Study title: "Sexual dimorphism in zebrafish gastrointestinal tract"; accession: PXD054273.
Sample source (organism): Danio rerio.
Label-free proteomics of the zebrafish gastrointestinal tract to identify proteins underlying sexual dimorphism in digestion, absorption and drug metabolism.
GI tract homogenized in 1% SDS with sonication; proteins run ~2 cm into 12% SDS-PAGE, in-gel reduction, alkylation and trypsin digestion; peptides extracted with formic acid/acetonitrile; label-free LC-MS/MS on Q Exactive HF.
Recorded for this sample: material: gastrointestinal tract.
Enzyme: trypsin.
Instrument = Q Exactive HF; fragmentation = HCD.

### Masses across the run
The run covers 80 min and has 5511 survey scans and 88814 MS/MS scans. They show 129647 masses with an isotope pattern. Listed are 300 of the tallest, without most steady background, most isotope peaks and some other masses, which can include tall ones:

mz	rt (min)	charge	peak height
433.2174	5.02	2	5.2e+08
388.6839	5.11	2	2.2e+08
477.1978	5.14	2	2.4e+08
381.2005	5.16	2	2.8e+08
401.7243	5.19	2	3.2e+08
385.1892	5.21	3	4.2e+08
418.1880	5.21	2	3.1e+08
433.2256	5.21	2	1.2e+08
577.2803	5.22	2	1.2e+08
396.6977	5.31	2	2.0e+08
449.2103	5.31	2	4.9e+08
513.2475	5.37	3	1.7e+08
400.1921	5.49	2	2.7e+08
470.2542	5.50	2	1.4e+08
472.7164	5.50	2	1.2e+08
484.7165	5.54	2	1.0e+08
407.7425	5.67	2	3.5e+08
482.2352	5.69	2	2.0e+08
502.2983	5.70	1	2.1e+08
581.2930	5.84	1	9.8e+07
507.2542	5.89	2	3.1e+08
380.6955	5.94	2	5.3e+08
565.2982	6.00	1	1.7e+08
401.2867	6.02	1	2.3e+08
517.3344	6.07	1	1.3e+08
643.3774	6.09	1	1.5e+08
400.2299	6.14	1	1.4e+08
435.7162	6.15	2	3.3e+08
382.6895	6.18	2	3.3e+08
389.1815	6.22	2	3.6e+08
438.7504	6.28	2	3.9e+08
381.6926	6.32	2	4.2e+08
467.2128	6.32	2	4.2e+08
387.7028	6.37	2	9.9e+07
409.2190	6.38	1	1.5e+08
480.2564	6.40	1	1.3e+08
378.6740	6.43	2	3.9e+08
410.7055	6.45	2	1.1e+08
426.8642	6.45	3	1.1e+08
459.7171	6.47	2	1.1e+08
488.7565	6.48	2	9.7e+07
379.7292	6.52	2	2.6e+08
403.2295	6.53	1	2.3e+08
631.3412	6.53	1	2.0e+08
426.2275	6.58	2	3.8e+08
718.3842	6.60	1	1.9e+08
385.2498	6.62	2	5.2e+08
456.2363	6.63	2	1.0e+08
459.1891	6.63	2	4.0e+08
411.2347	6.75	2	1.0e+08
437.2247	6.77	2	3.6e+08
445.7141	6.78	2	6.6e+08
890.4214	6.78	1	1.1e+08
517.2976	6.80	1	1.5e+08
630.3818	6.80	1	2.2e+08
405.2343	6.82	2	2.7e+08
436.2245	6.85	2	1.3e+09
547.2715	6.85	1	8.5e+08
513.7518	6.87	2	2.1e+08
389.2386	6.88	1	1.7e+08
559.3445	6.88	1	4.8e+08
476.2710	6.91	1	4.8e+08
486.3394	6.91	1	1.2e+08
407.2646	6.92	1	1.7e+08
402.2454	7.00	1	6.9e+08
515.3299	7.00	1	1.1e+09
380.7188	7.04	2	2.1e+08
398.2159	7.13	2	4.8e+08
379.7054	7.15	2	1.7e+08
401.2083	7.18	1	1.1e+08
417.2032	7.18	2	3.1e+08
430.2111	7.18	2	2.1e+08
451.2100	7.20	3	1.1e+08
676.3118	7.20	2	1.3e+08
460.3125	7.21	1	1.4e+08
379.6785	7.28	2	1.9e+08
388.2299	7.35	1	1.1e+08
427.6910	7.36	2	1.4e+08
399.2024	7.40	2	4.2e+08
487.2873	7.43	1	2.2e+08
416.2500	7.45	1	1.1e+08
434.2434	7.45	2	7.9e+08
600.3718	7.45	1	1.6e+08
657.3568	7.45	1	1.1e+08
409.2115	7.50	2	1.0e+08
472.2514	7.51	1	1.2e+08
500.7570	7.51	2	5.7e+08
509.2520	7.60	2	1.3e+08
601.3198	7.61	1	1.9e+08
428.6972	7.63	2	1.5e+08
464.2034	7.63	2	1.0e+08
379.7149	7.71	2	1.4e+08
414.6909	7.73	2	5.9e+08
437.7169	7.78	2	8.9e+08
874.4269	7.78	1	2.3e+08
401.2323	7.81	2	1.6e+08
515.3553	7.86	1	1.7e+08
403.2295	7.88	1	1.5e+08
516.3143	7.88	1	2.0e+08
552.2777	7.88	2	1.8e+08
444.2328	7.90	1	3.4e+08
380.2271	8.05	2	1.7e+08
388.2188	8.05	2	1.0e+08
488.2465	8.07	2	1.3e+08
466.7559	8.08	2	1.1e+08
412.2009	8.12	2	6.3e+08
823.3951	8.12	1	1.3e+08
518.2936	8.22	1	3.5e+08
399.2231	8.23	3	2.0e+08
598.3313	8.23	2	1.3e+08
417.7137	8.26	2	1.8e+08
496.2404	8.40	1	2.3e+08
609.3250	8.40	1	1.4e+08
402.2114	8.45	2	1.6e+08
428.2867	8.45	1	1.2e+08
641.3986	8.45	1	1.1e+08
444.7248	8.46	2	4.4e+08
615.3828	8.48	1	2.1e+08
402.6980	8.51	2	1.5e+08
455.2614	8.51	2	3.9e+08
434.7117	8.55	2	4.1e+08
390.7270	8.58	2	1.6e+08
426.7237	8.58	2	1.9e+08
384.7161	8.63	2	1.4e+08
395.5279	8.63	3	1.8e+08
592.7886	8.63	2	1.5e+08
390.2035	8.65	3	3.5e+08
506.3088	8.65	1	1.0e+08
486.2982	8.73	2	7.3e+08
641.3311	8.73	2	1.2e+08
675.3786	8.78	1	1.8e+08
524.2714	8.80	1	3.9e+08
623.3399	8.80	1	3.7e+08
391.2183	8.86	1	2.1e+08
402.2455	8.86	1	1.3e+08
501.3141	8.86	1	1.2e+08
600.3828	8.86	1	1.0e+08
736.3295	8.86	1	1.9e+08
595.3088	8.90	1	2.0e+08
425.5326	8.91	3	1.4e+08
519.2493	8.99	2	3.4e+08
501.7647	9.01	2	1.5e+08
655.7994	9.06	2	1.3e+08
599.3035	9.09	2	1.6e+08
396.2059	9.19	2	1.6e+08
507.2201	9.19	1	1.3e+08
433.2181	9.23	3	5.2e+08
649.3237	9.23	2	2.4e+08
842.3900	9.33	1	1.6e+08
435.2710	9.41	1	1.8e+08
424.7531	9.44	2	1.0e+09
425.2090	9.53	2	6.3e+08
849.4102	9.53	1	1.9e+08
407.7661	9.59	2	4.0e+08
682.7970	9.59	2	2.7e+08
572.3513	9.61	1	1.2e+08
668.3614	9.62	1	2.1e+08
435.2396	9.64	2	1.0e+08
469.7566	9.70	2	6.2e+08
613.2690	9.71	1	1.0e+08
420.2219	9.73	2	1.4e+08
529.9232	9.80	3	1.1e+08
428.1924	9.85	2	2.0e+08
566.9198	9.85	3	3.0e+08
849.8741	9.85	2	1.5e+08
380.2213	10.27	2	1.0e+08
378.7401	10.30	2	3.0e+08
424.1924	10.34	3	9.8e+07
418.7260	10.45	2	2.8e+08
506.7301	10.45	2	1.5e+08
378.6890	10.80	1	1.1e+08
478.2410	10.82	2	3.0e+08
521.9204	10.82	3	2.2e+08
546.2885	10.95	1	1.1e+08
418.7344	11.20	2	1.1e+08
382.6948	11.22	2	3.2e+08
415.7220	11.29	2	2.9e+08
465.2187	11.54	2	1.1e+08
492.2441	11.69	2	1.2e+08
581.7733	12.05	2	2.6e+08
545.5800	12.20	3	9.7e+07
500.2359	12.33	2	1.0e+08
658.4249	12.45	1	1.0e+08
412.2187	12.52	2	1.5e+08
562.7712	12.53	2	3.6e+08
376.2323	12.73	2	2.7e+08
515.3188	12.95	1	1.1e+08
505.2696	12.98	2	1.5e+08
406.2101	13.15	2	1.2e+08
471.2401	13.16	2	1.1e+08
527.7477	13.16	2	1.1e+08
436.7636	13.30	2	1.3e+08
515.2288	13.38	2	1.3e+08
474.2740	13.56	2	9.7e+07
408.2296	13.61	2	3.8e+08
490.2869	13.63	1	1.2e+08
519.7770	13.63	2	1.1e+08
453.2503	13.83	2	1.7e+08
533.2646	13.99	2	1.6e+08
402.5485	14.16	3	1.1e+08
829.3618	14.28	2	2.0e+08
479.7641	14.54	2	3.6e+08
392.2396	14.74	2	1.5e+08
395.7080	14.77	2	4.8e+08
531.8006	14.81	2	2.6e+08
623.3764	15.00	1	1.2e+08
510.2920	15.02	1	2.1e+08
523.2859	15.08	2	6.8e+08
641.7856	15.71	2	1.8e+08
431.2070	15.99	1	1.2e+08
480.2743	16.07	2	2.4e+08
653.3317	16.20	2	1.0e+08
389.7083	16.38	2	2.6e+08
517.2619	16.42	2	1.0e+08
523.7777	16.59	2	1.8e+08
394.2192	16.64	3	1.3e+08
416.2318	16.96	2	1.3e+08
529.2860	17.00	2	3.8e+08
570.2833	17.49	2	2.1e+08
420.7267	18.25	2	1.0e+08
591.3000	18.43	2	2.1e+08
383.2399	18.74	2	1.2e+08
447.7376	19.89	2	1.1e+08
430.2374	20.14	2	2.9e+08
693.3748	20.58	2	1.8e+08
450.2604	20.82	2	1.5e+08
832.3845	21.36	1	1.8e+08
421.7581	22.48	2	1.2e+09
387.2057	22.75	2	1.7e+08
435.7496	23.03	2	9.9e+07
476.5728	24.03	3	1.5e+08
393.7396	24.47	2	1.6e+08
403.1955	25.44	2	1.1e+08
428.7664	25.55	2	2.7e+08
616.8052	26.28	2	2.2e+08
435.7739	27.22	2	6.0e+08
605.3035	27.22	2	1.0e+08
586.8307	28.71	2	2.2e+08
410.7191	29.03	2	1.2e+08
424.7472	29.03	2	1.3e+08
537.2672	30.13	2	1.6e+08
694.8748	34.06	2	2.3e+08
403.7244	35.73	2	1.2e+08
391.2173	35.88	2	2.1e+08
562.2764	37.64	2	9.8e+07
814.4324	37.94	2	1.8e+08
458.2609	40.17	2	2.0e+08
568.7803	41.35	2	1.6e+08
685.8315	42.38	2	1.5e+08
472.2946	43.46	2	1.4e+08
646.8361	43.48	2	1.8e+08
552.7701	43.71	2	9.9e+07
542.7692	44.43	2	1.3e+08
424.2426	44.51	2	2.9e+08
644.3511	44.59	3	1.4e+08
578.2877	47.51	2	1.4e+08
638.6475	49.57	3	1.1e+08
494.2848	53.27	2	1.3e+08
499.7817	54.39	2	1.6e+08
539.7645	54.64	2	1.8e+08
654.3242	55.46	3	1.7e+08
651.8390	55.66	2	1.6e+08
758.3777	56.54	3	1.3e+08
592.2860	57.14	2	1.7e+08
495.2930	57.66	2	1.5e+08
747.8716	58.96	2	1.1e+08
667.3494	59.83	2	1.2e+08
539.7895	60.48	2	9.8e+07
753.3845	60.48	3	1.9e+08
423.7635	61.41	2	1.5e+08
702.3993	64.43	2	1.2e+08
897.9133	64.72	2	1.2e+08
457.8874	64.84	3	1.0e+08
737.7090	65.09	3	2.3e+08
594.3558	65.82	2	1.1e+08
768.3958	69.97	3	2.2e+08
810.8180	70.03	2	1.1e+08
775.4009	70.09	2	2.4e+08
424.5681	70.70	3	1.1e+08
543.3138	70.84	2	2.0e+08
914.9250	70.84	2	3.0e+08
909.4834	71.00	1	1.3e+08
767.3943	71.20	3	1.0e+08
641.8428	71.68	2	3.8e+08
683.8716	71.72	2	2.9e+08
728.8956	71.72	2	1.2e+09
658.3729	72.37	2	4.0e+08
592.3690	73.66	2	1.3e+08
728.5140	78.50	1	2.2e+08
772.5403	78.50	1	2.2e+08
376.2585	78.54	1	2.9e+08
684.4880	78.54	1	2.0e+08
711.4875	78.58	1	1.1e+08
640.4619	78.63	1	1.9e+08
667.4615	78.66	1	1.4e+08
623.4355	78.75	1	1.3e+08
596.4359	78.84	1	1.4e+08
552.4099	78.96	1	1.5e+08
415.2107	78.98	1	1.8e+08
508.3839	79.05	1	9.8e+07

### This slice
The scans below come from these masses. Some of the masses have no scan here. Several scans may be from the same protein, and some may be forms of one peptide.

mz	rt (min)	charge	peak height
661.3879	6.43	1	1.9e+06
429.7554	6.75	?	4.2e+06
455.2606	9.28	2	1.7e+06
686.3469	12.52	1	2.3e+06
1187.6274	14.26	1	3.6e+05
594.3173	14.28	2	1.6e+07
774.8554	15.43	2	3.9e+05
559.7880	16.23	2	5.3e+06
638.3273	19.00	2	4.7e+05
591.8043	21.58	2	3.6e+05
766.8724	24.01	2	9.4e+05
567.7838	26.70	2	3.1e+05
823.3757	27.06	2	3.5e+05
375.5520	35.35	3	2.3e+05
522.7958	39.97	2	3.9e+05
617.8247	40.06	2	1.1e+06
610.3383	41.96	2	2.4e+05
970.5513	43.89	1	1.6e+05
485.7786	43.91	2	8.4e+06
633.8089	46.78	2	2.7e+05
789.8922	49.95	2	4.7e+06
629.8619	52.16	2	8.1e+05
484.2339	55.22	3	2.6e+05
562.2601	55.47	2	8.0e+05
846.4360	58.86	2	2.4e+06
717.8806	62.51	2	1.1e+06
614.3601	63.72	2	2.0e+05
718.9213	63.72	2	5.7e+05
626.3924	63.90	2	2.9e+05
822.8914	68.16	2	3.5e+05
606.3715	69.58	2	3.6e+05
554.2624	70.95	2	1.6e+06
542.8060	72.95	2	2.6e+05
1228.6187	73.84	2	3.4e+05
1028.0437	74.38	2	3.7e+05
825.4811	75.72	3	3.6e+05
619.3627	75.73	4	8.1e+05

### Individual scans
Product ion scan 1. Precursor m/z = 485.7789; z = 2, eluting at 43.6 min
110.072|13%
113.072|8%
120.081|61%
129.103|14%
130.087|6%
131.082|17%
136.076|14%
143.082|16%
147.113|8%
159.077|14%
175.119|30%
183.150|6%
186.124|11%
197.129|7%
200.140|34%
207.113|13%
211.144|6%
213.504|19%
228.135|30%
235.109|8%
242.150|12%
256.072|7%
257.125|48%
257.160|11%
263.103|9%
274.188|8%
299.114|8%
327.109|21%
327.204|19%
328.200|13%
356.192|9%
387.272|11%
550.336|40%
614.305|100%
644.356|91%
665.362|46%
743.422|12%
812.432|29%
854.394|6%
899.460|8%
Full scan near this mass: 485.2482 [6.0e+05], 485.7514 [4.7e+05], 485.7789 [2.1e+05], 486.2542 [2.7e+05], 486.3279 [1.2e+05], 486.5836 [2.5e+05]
Rank 1: NLVPVLC[Carbamidomethyl]R
Estimated probability: 85%
Also possible: none of these 15%
Ions assigned: 175.12: y1, 644.36: y5, 743.42: y6, 228.14: b2, 327.20: b3, 200.14: a2

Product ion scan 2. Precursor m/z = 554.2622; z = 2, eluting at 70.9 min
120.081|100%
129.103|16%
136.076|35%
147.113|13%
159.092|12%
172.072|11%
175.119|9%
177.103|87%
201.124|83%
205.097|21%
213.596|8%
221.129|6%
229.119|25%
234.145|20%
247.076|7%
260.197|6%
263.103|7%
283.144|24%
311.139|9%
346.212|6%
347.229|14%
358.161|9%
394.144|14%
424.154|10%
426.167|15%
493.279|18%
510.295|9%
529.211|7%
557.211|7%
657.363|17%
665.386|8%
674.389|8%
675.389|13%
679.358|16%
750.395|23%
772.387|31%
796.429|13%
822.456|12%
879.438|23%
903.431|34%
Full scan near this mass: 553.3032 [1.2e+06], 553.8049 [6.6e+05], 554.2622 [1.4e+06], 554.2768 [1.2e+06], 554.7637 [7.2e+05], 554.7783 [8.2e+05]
Rank 1: GFMDFYISK
Estimated probability: 99%
Ions assigned: 147.11: y1, 234.15: y2, 347.23: y3, 510.30: y4, 657.36: y5, 772.39: y6, 903.43: y7, 205.10: b2, 129.10: y1-18, 177.10: a2, 201.12: int. IS, 247.08: int. MD, 263.10: int. DF, 283.14: int. FY-28, 311.14: int. FY, 394.14: int. FMD, 426.17: int. DFY, 557.21: int. MDFY, 120.08: imm. F, 136.08: imm. Y

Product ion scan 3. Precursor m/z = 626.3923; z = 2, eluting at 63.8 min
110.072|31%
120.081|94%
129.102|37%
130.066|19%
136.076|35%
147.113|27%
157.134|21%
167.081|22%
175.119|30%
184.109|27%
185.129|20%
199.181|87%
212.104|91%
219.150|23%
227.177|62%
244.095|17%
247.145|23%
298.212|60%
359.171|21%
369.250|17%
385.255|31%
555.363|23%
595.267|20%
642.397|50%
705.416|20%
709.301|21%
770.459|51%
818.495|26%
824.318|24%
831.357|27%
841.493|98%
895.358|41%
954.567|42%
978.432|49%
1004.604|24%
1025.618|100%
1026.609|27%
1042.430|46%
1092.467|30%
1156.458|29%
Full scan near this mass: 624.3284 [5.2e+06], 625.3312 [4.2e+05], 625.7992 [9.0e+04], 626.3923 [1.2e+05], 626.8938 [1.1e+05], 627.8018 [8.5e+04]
Rank 1: LIALAQSGLPLR
Estimated probability: 99%
Ions assigned: 175.12: y1, 385.26: y3, 555.36: y5, 642.40: y6, 770.46: y7, 841.49: y8, 954.57: y9, 1025.62: y10, 227.18: b2, 298.21: b3, 199.18: a2, 157.13: int. IA-28, 185.13: int. IA, 369.25: int. IALA

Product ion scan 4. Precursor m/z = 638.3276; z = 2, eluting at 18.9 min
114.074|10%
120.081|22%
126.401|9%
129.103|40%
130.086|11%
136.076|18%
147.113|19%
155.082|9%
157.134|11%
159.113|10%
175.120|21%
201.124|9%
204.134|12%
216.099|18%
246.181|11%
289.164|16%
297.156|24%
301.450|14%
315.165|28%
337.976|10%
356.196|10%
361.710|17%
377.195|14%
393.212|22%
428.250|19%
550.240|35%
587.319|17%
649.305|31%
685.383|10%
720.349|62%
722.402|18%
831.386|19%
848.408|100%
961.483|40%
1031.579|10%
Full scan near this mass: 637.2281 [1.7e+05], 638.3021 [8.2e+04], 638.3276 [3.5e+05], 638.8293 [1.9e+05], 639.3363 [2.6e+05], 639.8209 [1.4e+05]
Rank 1: VSQIQAVTC[Carbamidomethyl]GGR
Estimated probability: 99%
Ions assigned: 175.12: y1, 289.16: y3, 550.24: y5, 649.31: y6, 720.35: y7, 848.41: y8, 961.48: y9, 315.17: b3, 428.25: b4, 831.39: y8-17, 297.16: b3-18, 159.11: a2, 201.12: int. VT, 216.10: int. SQ

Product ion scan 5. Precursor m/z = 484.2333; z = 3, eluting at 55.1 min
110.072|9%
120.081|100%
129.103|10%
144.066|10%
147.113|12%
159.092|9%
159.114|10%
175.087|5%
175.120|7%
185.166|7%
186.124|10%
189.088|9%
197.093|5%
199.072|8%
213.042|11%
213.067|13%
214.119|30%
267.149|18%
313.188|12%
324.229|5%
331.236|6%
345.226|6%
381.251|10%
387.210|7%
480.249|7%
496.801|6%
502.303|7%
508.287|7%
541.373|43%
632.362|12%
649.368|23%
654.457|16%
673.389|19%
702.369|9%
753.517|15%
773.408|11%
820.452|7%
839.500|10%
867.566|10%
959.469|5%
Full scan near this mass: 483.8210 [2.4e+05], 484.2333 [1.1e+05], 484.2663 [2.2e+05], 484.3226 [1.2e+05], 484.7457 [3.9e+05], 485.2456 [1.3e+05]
Rank 1: DTQFWAGHYGIR
Estimated probability: 99%
Ions assigned: 175.12: y1, 345.23: y3, 508.29: y4, 702.37: y6, 773.41: y7, 387.21: y7^2+, 480.25: y8^2+, 199.07: b2-18, 189.09: a2, 110.07: imm. H, 120.08: imm. F, 159.09: imm. W

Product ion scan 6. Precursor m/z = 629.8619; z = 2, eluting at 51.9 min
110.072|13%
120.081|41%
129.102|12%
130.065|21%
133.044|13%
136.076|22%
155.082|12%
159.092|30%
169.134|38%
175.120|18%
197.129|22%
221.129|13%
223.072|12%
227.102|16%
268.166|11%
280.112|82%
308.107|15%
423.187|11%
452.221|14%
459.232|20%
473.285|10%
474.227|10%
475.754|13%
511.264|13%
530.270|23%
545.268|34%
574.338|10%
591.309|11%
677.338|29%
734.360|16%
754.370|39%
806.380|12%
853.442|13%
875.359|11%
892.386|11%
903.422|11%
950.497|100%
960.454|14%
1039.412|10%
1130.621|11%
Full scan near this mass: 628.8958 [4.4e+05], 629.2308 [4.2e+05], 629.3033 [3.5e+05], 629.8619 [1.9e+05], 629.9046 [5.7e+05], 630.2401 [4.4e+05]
Rank 1: KPEQIVEFLR
Estimated probability: 60%
Also possible: none of these 40%
Ions assigned: 175.12: y1, 1130.62: y9, 120.08: imm. F
Likely co-fragmented peptide: C[Carbamidomethyl]FPVYSEISR (2+, m/z 629.30): 308.11: b2, 591.31: y5, 754.37: y6, 853.44: y7, 950.50: y8

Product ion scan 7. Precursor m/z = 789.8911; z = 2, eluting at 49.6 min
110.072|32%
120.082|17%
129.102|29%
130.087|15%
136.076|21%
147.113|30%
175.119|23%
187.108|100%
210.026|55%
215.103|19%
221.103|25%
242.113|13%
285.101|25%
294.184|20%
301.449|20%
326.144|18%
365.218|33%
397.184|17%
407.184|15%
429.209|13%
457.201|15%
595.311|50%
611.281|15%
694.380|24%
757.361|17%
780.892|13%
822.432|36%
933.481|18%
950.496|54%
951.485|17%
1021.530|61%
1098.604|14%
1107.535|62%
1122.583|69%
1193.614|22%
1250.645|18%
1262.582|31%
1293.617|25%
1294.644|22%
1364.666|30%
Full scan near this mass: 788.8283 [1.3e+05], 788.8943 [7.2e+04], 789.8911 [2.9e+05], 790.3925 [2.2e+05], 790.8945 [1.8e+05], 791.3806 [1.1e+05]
Rank 1: DVGGGATAQQVTEAFK
Estimated probability: 99%
Ions assigned: 147.11: y1, 294.18: y2, 365.22: y3, 595.31: y5, 694.38: y6, 822.43: y7, 950.50: y8, 1021.53: y9, 1122.58: y10, 1193.61: y11, 1250.65: y12, 1364.67: y14, 215.10: b2, 457.20: b6, 757.36: b9, 129.10: y1-18, 130.09: y1-17, 933.48: y8-17, 611.28: b8-18, 187.11: a2, 429.21: a6, 780.89: p-18^2+, 120.08: imm. F

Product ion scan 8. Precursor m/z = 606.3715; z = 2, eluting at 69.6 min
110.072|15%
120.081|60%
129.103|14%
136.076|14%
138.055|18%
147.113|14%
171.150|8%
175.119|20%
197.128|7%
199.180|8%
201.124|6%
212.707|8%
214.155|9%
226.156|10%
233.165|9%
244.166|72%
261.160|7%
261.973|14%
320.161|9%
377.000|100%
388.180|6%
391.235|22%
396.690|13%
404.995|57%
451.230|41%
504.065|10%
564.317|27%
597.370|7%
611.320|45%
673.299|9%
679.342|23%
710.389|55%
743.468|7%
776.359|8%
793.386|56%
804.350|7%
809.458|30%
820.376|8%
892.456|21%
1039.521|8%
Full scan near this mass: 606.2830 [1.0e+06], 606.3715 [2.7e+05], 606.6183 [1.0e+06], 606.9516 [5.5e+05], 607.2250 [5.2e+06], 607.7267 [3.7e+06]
Rank 1: QIQVDGLVVLK
Estimated probability: 60%
Also possible: none of these 40%
Ions assigned: 147.11: y1, 743.47: y7, 129.10: y1-18, 214.16: a2, 597.37: p-18^2+

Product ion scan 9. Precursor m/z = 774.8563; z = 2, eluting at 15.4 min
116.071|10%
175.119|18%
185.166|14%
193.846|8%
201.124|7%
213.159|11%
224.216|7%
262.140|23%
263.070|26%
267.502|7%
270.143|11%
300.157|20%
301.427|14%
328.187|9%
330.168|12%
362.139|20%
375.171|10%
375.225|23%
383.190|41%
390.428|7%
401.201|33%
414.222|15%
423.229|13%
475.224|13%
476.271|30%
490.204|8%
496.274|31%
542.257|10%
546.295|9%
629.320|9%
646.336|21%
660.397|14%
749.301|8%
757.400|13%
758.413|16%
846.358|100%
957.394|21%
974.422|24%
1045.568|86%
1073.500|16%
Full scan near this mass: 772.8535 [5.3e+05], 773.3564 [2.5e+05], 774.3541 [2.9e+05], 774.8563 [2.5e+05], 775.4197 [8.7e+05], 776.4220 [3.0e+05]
Rank 1: LVDM[Oxidation]VQPSQDEDR at M+1
Estimated probability: 99%
Ions assigned: 175.12: y1, 749.30: y6, 846.36: y7, 974.42: y8, 1073.50: y9, 213.16: b2, 328.19: b3, 475.22: b4, 957.39: y8-17, 185.17: a2, 362.14: int. VDM[Oxidation], 375.17: int. M[Oxidation]VQ

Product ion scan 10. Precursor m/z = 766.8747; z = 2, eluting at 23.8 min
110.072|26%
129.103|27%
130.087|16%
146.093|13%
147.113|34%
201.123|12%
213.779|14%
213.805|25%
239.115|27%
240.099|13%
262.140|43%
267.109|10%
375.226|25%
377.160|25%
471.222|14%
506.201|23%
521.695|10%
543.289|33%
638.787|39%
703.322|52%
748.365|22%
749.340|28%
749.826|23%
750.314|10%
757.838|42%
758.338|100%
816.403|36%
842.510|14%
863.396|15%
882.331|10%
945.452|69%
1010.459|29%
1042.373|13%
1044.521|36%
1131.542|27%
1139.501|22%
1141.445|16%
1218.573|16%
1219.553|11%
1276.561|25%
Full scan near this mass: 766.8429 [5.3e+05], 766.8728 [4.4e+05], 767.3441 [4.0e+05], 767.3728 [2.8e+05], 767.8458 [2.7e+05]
Rank 1: VTNSSVEIC[Carbamidomethyl]PAAER
Estimated probability: 99%
Ions assigned: 543.29: y5, 703.32: y6, 816.40: y7, 945.45: y8, 1044.52: y9, 1131.54: y10, 1218.57: y11, 201.12: b2, 471.22: b5-18

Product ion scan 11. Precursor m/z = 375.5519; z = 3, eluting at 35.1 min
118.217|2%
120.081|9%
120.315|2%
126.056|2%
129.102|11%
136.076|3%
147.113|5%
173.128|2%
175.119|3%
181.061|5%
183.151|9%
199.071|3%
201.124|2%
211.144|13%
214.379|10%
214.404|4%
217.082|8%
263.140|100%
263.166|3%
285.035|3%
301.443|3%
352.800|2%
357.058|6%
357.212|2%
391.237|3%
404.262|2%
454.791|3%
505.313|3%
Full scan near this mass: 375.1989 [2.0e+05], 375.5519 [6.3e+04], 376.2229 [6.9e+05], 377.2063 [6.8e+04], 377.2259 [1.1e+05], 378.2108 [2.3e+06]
Rank 1: unidentified

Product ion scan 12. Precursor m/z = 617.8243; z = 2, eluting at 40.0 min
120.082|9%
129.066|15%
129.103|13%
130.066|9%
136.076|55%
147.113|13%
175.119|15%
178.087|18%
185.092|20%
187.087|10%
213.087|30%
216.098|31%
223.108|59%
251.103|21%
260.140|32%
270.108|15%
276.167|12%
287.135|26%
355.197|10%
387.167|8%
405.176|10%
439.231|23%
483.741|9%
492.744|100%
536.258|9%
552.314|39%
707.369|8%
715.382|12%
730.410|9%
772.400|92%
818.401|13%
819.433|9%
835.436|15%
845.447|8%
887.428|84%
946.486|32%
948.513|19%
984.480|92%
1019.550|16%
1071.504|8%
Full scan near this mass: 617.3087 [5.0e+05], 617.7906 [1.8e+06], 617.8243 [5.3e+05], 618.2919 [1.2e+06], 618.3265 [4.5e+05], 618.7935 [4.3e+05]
Rank 1: TNALQQDGFIK
Estimated probability: 99%
Ions assigned: 147.11: y1, 707.37: y6, 835.44: y7, 948.51: y8, 1019.55: y9, 216.10: b2, 287.14: b3, 129.10: y1-18, 818.40: y7-17, 270.11: b3-17, 1071.50: b10-17, 120.08: imm. F

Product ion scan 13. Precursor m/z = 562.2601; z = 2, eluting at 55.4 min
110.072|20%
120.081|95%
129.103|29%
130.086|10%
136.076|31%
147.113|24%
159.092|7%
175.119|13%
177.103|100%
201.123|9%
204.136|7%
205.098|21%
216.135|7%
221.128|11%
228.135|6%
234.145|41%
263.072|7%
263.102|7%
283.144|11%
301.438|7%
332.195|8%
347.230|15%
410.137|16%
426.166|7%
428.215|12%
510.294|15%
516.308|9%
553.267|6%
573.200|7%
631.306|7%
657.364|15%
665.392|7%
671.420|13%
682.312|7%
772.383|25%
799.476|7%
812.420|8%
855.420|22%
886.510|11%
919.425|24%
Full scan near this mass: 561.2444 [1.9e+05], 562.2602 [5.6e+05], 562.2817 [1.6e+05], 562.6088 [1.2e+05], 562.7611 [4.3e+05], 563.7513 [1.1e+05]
Compared with scan 2, this peptide measures about 16.00 Da heavier. The peaks in common include that scan's b2, y1, y2, y3, y4, y5 and y6. Shifted by that mass: scan 2's y7 to 919.43.
Rank 1: GFM[Oxidation]DFYISK
Estimated probability: 99%
Ions assigned: 147.11: y1, 234.15: y2, 347.23: y3, 510.29: y4, 657.36: y5, 772.38: y6, 919.43: y7, 205.10: b2, 129.10: y1-18, 130.09: y1-17, 216.14: y2-18, 177.10: a2, 201.12: int. IS, 263.07: int. M[Oxidation]D, 263.10: int. DF, 410.14: int. FM[Oxidation]D, 426.17: int. DFY, 573.20: int. M[Oxidation]DFY, 120.08: imm. F, 136.08: imm. Y

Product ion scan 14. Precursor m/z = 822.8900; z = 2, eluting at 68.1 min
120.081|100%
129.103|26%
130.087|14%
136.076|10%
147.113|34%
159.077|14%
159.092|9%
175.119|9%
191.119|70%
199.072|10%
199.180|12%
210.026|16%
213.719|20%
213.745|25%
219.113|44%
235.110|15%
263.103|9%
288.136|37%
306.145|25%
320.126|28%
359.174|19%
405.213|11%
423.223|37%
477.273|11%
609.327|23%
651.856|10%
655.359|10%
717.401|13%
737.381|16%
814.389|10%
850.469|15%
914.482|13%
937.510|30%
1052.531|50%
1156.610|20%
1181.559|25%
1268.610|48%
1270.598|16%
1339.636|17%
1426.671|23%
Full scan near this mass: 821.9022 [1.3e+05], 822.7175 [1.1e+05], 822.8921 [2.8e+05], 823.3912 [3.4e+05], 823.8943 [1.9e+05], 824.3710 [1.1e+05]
Rank 1: AFSASEDSLQSVFEK
Estimated probability: 99%
Ions assigned: 147.11: y1, 423.22: y3, 609.33: y5, 737.38: y6, 850.47: y7, 937.51: y8, 1052.53: y9, 1181.56: y10, 1268.61: y11, 1339.64: y12, 1426.67: y13, 219.11: b2, 306.15: b3, 129.10: y1-18, 130.09: y1-17, 405.21: y3-18, 288.14: b3-18, 359.17: b4-18, 191.12: a2, 814.39: p-17^2+, 159.08: int. SA, 235.11: int. FS, 120.08: imm. F

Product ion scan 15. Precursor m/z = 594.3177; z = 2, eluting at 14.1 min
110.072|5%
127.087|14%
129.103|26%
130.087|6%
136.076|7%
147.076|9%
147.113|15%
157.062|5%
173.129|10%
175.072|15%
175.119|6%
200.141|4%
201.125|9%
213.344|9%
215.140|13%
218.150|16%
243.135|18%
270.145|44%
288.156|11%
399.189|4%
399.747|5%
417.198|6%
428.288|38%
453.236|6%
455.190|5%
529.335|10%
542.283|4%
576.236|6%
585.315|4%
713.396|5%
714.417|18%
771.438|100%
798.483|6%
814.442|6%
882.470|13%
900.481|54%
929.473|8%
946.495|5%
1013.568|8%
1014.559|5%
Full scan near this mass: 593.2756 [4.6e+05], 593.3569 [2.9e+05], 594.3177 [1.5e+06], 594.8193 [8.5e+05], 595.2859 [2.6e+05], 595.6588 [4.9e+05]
Rank 1: SSLEGGQTPIAK
Estimated probability: 99%
Ions assigned: 147.11: y1, 218.15: y2, 428.29: y4, 529.34: y5, 714.42: y7, 771.44: y8, 900.48: y9, 1013.57: y10, 175.07: b2, 288.16: b3, 417.20: b4, 129.10: y1-18, 130.09: y1-17, 200.14: y2-18, 201.13: y2-17, 882.47: y9-18, 542.28: y11-17^2+, 157.06: b2-18, 270.15: b3-18, 399.19: b4-18, 147.08: a2, 585.32: p-18^2+, 215.14: int. LE-28, 243.14: int. LE

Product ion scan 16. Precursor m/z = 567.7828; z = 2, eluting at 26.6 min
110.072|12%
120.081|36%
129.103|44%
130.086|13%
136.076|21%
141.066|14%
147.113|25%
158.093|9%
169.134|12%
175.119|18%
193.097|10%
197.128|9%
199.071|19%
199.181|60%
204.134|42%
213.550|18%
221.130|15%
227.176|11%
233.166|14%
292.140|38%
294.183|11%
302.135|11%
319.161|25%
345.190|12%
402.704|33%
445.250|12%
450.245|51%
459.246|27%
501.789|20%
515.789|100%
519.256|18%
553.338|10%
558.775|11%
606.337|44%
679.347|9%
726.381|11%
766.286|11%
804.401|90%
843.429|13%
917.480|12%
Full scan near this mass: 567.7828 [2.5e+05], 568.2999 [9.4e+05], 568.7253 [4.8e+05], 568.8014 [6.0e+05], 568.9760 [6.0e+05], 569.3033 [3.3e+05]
Rank 1: not identified

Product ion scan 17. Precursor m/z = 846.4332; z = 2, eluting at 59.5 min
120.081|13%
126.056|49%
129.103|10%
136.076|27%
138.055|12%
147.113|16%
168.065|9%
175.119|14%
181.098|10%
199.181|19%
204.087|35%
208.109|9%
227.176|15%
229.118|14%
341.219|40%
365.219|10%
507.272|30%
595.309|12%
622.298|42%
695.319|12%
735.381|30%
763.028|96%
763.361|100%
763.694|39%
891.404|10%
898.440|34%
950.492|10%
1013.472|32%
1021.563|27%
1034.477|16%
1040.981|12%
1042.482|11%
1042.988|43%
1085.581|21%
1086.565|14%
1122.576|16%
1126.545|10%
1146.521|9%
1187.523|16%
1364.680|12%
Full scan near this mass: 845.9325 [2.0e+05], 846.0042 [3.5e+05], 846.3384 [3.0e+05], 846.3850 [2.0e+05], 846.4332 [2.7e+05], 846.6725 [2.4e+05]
Relative to scan 7, the neutral mass is about 113.08 Da heavier. Recurring here: that scan's y1, y3, y5, y8, y10 and y14.
Rank 1: LDVGGGATAQQVTEAFK
Estimated probability: 90%
Ions assigned: 147.11: y1, 365.22: y3, 595.31: y5, 950.49: y8, 1122.58: y10, 1364.68: y14, 229.12: b2, 129.10: y1-18, 120.08: imm. F

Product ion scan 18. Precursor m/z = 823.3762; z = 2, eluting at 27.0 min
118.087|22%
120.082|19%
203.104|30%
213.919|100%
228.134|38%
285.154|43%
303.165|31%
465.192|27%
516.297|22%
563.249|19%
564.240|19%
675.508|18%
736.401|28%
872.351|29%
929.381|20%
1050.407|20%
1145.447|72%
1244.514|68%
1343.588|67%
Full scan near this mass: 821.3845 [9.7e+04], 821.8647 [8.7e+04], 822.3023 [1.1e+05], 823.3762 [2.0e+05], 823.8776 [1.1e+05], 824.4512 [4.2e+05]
Rank 1: HYQEEGQGSEVVQGV
Estimated probability: 90%
Ions assigned: 118.09: y1, 303.17: y3, 872.35: b7, 929.38: b8, 465.19: b8^2+, 1145.45: b10, 1244.51: b11, 1343.59: b12, 285.15: y3-18, 228.13: int. VQ

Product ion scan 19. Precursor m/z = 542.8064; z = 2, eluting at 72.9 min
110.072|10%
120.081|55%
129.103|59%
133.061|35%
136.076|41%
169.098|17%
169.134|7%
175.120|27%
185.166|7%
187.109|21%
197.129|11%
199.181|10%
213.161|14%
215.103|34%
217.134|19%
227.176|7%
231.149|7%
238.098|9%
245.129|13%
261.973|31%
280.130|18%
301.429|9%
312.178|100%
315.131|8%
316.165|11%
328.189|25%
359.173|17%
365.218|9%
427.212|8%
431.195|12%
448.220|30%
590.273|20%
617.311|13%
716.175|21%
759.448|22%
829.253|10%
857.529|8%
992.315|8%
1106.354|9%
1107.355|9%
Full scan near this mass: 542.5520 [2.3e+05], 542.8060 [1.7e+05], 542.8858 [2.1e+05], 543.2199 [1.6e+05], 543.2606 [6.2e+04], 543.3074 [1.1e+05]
Rank 1: DVILPVPAFN
Estimated probability: 99%
Ions assigned: 133.06: y1, 280.13: y2, 448.22: y4, 215.10: b2, 328.19: b3, 431.20: y4-17, 187.11: a2, 316.17: int. PAF, 365.22: int. PVPA, 120.08: imm. F

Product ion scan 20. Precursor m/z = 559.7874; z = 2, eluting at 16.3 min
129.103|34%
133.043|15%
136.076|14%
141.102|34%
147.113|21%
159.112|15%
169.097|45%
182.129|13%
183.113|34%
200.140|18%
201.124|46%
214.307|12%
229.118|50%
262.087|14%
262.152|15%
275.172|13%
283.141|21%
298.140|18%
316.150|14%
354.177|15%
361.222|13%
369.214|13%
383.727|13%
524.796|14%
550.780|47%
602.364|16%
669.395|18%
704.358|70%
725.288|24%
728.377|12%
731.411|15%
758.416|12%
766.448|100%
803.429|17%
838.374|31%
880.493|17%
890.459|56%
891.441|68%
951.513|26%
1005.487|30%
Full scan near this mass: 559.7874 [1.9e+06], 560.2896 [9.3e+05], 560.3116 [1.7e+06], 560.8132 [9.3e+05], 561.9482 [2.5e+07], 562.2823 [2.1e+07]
Rank 1: LDSVSDNLQK
Estimated probability: 95%
Ions assigned: 147.11: y1, 275.17: y2, 704.36: y6, 803.43: y7, 890.46: y8, 1005.49: y9, 229.12: b2, 316.15: b3, 129.10: y1-18, 298.14: b3-18, 201.12: a2, 550.78: p-18^2+

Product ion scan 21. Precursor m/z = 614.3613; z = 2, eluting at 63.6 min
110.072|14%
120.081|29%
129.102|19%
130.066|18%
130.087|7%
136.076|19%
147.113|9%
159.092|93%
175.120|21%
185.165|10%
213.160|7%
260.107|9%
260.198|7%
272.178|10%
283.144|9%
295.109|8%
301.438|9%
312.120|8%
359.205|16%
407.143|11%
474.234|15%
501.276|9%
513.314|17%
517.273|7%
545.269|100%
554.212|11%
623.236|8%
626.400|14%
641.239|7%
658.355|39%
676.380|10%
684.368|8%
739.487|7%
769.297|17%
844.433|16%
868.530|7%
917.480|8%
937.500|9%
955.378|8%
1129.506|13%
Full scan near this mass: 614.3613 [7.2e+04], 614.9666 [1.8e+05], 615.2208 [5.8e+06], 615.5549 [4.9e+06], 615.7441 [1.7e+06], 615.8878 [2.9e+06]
Rank 1: LVM[Oxidation]ELLPAGLR
Estimated probability: 90%
Ions assigned: 175.12: y1, 513.31: y5, 626.40: y6, 739.49: y7, 868.53: y8, 213.16: b2, 185.17: a2

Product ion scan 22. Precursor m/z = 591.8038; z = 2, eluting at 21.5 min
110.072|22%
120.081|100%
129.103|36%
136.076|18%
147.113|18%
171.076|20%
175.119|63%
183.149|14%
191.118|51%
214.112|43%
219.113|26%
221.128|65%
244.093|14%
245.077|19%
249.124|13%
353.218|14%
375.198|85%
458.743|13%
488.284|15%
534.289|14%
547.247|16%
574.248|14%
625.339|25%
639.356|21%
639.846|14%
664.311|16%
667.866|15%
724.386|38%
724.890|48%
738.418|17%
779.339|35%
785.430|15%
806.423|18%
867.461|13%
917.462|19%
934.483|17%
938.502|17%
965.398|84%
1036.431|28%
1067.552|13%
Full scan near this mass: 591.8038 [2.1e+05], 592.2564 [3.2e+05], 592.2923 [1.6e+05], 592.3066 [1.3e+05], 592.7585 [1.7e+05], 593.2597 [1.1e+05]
Rank 1: unknown

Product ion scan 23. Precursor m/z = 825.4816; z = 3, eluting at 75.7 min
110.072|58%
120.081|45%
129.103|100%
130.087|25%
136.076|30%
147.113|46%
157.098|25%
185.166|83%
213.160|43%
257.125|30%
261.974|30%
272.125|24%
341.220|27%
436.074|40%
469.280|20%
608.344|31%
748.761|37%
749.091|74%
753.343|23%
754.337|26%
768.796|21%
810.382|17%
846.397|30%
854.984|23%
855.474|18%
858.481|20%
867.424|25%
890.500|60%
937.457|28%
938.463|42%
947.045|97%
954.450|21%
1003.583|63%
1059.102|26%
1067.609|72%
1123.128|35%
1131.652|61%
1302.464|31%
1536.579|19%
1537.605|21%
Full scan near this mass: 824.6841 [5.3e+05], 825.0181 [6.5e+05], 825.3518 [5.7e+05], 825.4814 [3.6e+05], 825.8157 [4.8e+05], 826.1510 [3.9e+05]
Rank 1: VIQQLLALRPDQQLHIFNSLK
Estimated probability: 90%
Ions assigned: 147.11: y1, 608.34: y5, 858.48: y7, 854.98: y14^2+, 890.50: y15^2+, 947.05: y16^2+, 1003.58: y17^2+, 1067.61: y18^2+, 1131.65: y19^2+, 213.16: b2, 341.22: b3, 469.28: b4, 129.10: y1-18, 130.09: y1-17, 1059.10: y18-17^2+, 1123.13: y19-17^2+, 185.17: a2, 257.13: int. QQ, 110.07: imm. H, 120.08: imm. F

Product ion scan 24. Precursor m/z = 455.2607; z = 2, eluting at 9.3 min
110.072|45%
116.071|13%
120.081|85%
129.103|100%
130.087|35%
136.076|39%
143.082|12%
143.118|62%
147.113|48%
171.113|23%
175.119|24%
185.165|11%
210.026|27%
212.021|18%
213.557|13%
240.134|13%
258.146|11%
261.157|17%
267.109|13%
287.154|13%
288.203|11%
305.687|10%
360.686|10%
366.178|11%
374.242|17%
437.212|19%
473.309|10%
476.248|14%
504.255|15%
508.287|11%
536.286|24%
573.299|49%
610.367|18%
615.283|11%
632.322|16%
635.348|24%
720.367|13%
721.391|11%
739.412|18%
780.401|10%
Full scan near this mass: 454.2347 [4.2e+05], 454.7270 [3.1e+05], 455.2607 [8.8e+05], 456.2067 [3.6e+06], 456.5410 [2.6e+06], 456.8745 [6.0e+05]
Rank 1: GLEHVVQK
Estimated probability: 99%
Ions assigned: 147.11: y1, 374.24: y3, 473.31: y4, 610.37: y5, 305.69: y5^2+, 739.41: y6, 171.11: b2, 437.21: b4, 536.29: b5, 635.35: b6, 129.10: y1-18, 130.09: y1-17, 258.15: y2-17, 721.39: y6-18, 143.12: a2, 508.29: a5, 366.18: int. EHV, 110.07: imm. H

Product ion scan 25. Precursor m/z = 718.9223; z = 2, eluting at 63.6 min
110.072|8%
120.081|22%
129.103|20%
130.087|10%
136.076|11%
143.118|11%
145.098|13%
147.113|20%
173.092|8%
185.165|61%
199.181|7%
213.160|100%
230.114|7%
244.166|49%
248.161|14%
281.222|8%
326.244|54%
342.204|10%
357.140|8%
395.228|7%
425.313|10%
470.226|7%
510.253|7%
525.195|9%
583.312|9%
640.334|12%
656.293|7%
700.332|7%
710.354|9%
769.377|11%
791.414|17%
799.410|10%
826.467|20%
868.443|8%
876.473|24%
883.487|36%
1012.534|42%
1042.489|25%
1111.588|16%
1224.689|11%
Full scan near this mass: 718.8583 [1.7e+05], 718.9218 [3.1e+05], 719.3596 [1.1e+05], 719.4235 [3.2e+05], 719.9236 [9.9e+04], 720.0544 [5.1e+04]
Rank 1: VILVEGPSGDLIPK
Estimated probability: 99%
Ions assigned: 147.11: y1, 244.17: y2, 826.47: y8, 883.49: y9, 1012.53: y10, 1111.59: y11, 1224.69: y12, 213.16: b2, 326.24: b3, 425.31: b4, 129.10: y1-18, 130.09: y1-17, 185.17: a2, 342.20: int. LVE, 357.14: int. PSGD, 470.23: int. PSGDL, 583.31: int. PSGDLI

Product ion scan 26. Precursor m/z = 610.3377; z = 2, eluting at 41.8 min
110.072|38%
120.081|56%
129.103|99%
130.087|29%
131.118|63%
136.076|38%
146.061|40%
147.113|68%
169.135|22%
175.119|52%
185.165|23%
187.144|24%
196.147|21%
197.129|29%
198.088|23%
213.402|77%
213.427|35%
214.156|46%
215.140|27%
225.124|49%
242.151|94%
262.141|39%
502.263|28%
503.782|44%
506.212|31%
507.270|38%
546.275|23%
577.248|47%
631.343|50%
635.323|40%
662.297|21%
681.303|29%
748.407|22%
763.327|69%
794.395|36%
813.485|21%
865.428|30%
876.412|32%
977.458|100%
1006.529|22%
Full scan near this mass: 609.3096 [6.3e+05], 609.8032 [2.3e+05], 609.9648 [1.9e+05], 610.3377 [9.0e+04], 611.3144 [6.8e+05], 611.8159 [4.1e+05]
Rank 1: QIIAYAGLQDK
Estimated probability: 99%
Ions assigned: 147.11: y1, 262.14: y2, 631.34: y6, 242.15: b2, 129.10: y1-18, 130.09: y1-17, 225.12: b2-17, 214.16: a2, 136.08: imm. Y
Likely co-fragmented peptide: LQTIWADEDK (2+, m/z 609.80): 506.21: y4, 577.25: y5, 763.33: y6, 876.41: y7, 977.46: y8

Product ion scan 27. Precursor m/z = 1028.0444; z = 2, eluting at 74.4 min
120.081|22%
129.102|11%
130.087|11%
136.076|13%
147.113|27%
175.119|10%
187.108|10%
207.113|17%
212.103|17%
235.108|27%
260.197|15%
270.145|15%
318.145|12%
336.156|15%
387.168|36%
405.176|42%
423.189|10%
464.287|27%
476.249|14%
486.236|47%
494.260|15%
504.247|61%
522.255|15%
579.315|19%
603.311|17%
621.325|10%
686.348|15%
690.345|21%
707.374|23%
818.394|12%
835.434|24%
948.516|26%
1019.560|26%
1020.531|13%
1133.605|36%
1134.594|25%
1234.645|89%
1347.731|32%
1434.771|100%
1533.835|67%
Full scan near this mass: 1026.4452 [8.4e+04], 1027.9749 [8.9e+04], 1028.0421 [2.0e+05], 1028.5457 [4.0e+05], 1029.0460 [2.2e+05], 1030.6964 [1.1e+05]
Compared with scan 12, this peptide measures about 820.44 Da heavier. The peaks in common include that scan's y1, y6, y7, y8 and y9.
Rank 1: SFTSVVSITNALQQDGFIK
Estimated probability: 99%
Ions assigned: 147.11: y1, 260.20: y2, 464.29: y4, 579.32: y5, 707.37: y6, 835.43: y7, 948.52: y8, 1019.56: y9, 1133.61: y10, 1234.65: y11, 1347.73: y12, 1434.77: y13, 1533.84: y14, 235.11: b2, 336.16: b3, 423.19: b4, 522.26: b5, 621.33: b6, 129.10: y1-18, 130.09: y1-17, 318.15: b3-18, 405.18: b4-18, 504.25: b5-18, 603.31: b6-18, 690.35: b7-18, 207.11: a2, 494.26: a5, 187.11: int. SV, 120.08: imm. F

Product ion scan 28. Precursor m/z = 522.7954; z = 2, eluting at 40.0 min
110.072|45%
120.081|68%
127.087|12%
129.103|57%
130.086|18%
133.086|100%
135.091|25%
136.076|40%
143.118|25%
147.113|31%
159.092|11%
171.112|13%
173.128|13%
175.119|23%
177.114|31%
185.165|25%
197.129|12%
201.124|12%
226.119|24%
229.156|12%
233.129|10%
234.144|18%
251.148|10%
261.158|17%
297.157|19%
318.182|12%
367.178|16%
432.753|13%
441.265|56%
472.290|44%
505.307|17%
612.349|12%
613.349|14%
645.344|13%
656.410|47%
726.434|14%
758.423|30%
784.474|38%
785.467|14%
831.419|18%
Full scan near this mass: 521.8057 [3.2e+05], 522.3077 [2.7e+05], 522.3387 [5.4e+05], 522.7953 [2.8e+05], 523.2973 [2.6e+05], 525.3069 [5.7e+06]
Rank 1: YPQAIPSIR
Estimated probability: 99%
Ions assigned: 175.12: y1, 472.29: y4, 656.41: y6, 784.47: y7, 441.27: y8^2+, 432.75: y8-17^2+, 233.13: a2, 297.16: int. PQA, 136.08: imm. Y

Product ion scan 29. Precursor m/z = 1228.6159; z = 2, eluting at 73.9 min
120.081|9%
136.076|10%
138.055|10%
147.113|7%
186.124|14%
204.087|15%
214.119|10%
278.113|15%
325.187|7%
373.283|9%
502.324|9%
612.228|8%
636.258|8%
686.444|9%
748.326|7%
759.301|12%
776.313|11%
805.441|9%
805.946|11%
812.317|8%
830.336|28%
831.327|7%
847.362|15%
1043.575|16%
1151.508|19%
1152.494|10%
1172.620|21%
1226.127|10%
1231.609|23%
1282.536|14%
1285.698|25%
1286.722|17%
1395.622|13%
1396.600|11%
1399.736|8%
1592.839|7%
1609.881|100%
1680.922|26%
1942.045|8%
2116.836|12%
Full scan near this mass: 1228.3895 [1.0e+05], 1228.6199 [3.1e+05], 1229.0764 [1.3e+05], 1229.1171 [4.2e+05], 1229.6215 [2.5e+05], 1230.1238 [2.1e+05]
Rank 1: NVGDEGGFAPNILENNEALELLK
Estimated probability: 99%
Ions assigned: 147.11: y1, 373.28: y3, 502.32: y4, 686.44: y6, 1043.58: y9, 1172.62: y10, 1285.70: y11, 1609.88: y14, 805.44: y14^2+, 1680.92: y15, 1942.05: y18, 214.12: b2, 776.31: b8, 847.36: b9, 1592.84: y14-17, 612.23: b7-17, 759.30: b8-17, 830.34: b9-17, 186.12: a2, 748.33: a8, 325.19: int. PNI, 120.08: imm. F, 805.95: y14^2+ M+1

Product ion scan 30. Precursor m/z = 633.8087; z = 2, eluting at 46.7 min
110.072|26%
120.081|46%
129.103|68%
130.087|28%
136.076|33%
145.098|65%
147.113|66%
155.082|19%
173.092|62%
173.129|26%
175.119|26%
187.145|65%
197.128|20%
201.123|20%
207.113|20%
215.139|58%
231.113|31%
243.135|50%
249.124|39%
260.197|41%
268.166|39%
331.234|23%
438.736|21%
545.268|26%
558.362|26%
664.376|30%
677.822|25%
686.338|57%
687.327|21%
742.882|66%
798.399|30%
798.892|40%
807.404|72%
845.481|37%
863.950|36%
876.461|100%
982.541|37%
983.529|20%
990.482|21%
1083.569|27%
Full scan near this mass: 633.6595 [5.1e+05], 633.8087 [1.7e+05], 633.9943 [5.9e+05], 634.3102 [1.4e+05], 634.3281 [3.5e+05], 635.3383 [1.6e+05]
Rank 1: EFNPDYAAIAR
Estimated probability: 65%
Also possible: none of these 35%
Ions assigned: 175.12: y1, 664.38: y6, 876.46: y8, 438.74: y8^2+, 990.48: y9, 249.12: a2, 120.08: imm. F, 136.08: imm. Y

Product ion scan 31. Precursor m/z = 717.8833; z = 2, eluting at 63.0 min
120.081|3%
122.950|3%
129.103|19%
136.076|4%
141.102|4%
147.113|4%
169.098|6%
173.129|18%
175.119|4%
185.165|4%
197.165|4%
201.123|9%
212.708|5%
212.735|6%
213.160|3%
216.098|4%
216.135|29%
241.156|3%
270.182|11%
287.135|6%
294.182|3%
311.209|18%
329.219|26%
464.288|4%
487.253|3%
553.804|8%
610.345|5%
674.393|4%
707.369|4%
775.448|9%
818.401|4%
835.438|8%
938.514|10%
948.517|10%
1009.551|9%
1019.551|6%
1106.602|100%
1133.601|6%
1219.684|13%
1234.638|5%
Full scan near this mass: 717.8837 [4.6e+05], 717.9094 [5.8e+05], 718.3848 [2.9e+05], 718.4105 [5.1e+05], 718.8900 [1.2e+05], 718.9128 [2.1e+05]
Against scan 12, the neutral mass is about 200.12 Da heavier. The peaks in common include scan 12's y1, y6, y7, y8 and y9. Moved by the same mass: scan 12's b3 to 487.25 (b5 here).
Rank 1: SITNALQQDGFIK
Estimated probability: 99%
Ions assigned: 147.11: y1, 464.29: y4, 707.37: y6, 835.44: y7, 948.52: y8, 1019.55: y9, 1133.60: y10, 1234.64: y11, 201.12: b2, 487.25: b5, 129.10: y1-18, 818.40: y7-17, 173.13: a2, 287.14: int. TNA, 120.08: imm. F

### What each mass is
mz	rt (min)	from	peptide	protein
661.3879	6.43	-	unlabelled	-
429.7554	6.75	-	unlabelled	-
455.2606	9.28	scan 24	GLEHVVQK	emilin1b
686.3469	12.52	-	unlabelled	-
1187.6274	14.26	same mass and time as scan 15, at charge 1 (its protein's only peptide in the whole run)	SSLEGGQTPIAK	atp1a1a.4 (rests on one peptide)
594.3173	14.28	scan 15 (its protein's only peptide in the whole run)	SSLEGGQTPIAK	atp1a1a.4 (rests on one peptide)
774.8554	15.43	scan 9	LVDM[Oxidation]VQPSQDEDR at M+1	ppp6r3
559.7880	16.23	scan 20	LDSVSDNLQK	emilin1b
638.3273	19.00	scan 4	VSQIQAVTC[Carbamidomethyl]GGR	st14a
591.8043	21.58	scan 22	unlabelled	-
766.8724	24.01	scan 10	VTNSSVEIC[Carbamidomethyl]PAAER	fbxo6.3
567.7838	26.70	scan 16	unlabelled	-
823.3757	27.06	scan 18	HYQEEGQGSEVVQGV	eif3ha (or a close relative)
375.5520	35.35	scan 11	unlabelled	-
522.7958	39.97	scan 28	YPQAIPSIR	slc5a11
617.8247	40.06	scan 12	TNALQQDGFIK	tm6sf2a
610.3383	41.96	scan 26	QIIAYAGLQDK	comta
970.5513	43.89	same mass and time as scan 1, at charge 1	NLVPVLC[Carbamidomethyl]R	tm6sf2a
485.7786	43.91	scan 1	NLVPVLC[Carbamidomethyl]R	tm6sf2a
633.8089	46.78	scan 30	EFNPDYAAIAR (uncertain)	comta, if the peptide is right
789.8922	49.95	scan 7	DVGGGATAQQVTEAFK	sucla2
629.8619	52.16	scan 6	KPEQIVEFLR (uncertain)	ppp6r3, if the peptide is right
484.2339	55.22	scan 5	DTQFWAGHYGIR	fbxo6.3
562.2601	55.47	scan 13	GFM[Oxidation]DFYISK	tm6sf2a
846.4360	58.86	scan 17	LDVGGGATAQQVTEAFK	sucla2
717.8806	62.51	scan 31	SITNALQQDGFIK	tm6sf2a
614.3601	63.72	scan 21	LVM[Oxidation]ELLPAGLR	slc5a11
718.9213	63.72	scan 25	VILVEGPSGDLIPK	comta
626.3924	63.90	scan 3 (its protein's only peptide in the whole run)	LIALAQSGLPLR	reps1 (rests on one peptide)
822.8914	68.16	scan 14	AFSASEDSLQSVFEK	ncl
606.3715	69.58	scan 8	QIQVDGLVVLK (uncertain)	eif3ha, if the peptide is right
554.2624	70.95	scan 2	GFMDFYISK	tm6sf2a
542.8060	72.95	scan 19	DVILPVPAFN	eno3
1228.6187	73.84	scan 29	NVGDEGGFAPNILENNEALELLK	eno3
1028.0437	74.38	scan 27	SFTSVVSITNALQQDGFIK	tm6sf2a
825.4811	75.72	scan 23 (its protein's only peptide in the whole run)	VIQQLLALRPDQQLHIFNSLK	cds2 (rests on one peptide)
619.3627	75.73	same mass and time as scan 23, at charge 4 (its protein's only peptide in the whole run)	VIQQLLALRPDQQLHIFNSLK	cds2 (rests on one peptide)

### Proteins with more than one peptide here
- Scans 1, 2, 12, 13, 27 and 31: 5 peptides of Zgc:85843 (tm6sf2a, Q6NWB2). These scans cover residues 37-64 and 132-139 of its 342 residues.
- Scans 5 and 10: 2 peptides of Uncharacterized protein LOC570101 (fbxo6.3, A8KBJ9). These scans cover residues 252-277 of its 282 residues.
- Scans 7 and 17: 2 peptides of Succinate--CoA ligase [ADP-forming] subunit beta, mitochondrial (sucla2, Q6PBI0). These scans cover residues 349-365 of its 466 residues.
- Scans 19 and 29: 2 peptides of Beta-enolase isoform X1 (eno3, A0AC58IJ50). These scans cover residues 142-151 and 206-228 of its 433 residues.
- Scans 20 and 24: 2 peptides of EMILIN-1b precursor (emilin1b, A0A8M1NAR4). These scans cover residues 697-704 and 783-792 of its 1059 residues.
- Scans 21 and 28: 2 peptides of Sodium/myo-inositol cotransporter 2 (slc5a11, Q5U3A9). These scans cover residues 236-244 and 364-374 of its 668 residues.
- Scans 25 and 26: 2 peptides of Catechol O-methyltransferase A (comta, F4ZGF2). These scans cover residues 143-167 of its 256 residues. Scan 30 may belong here too.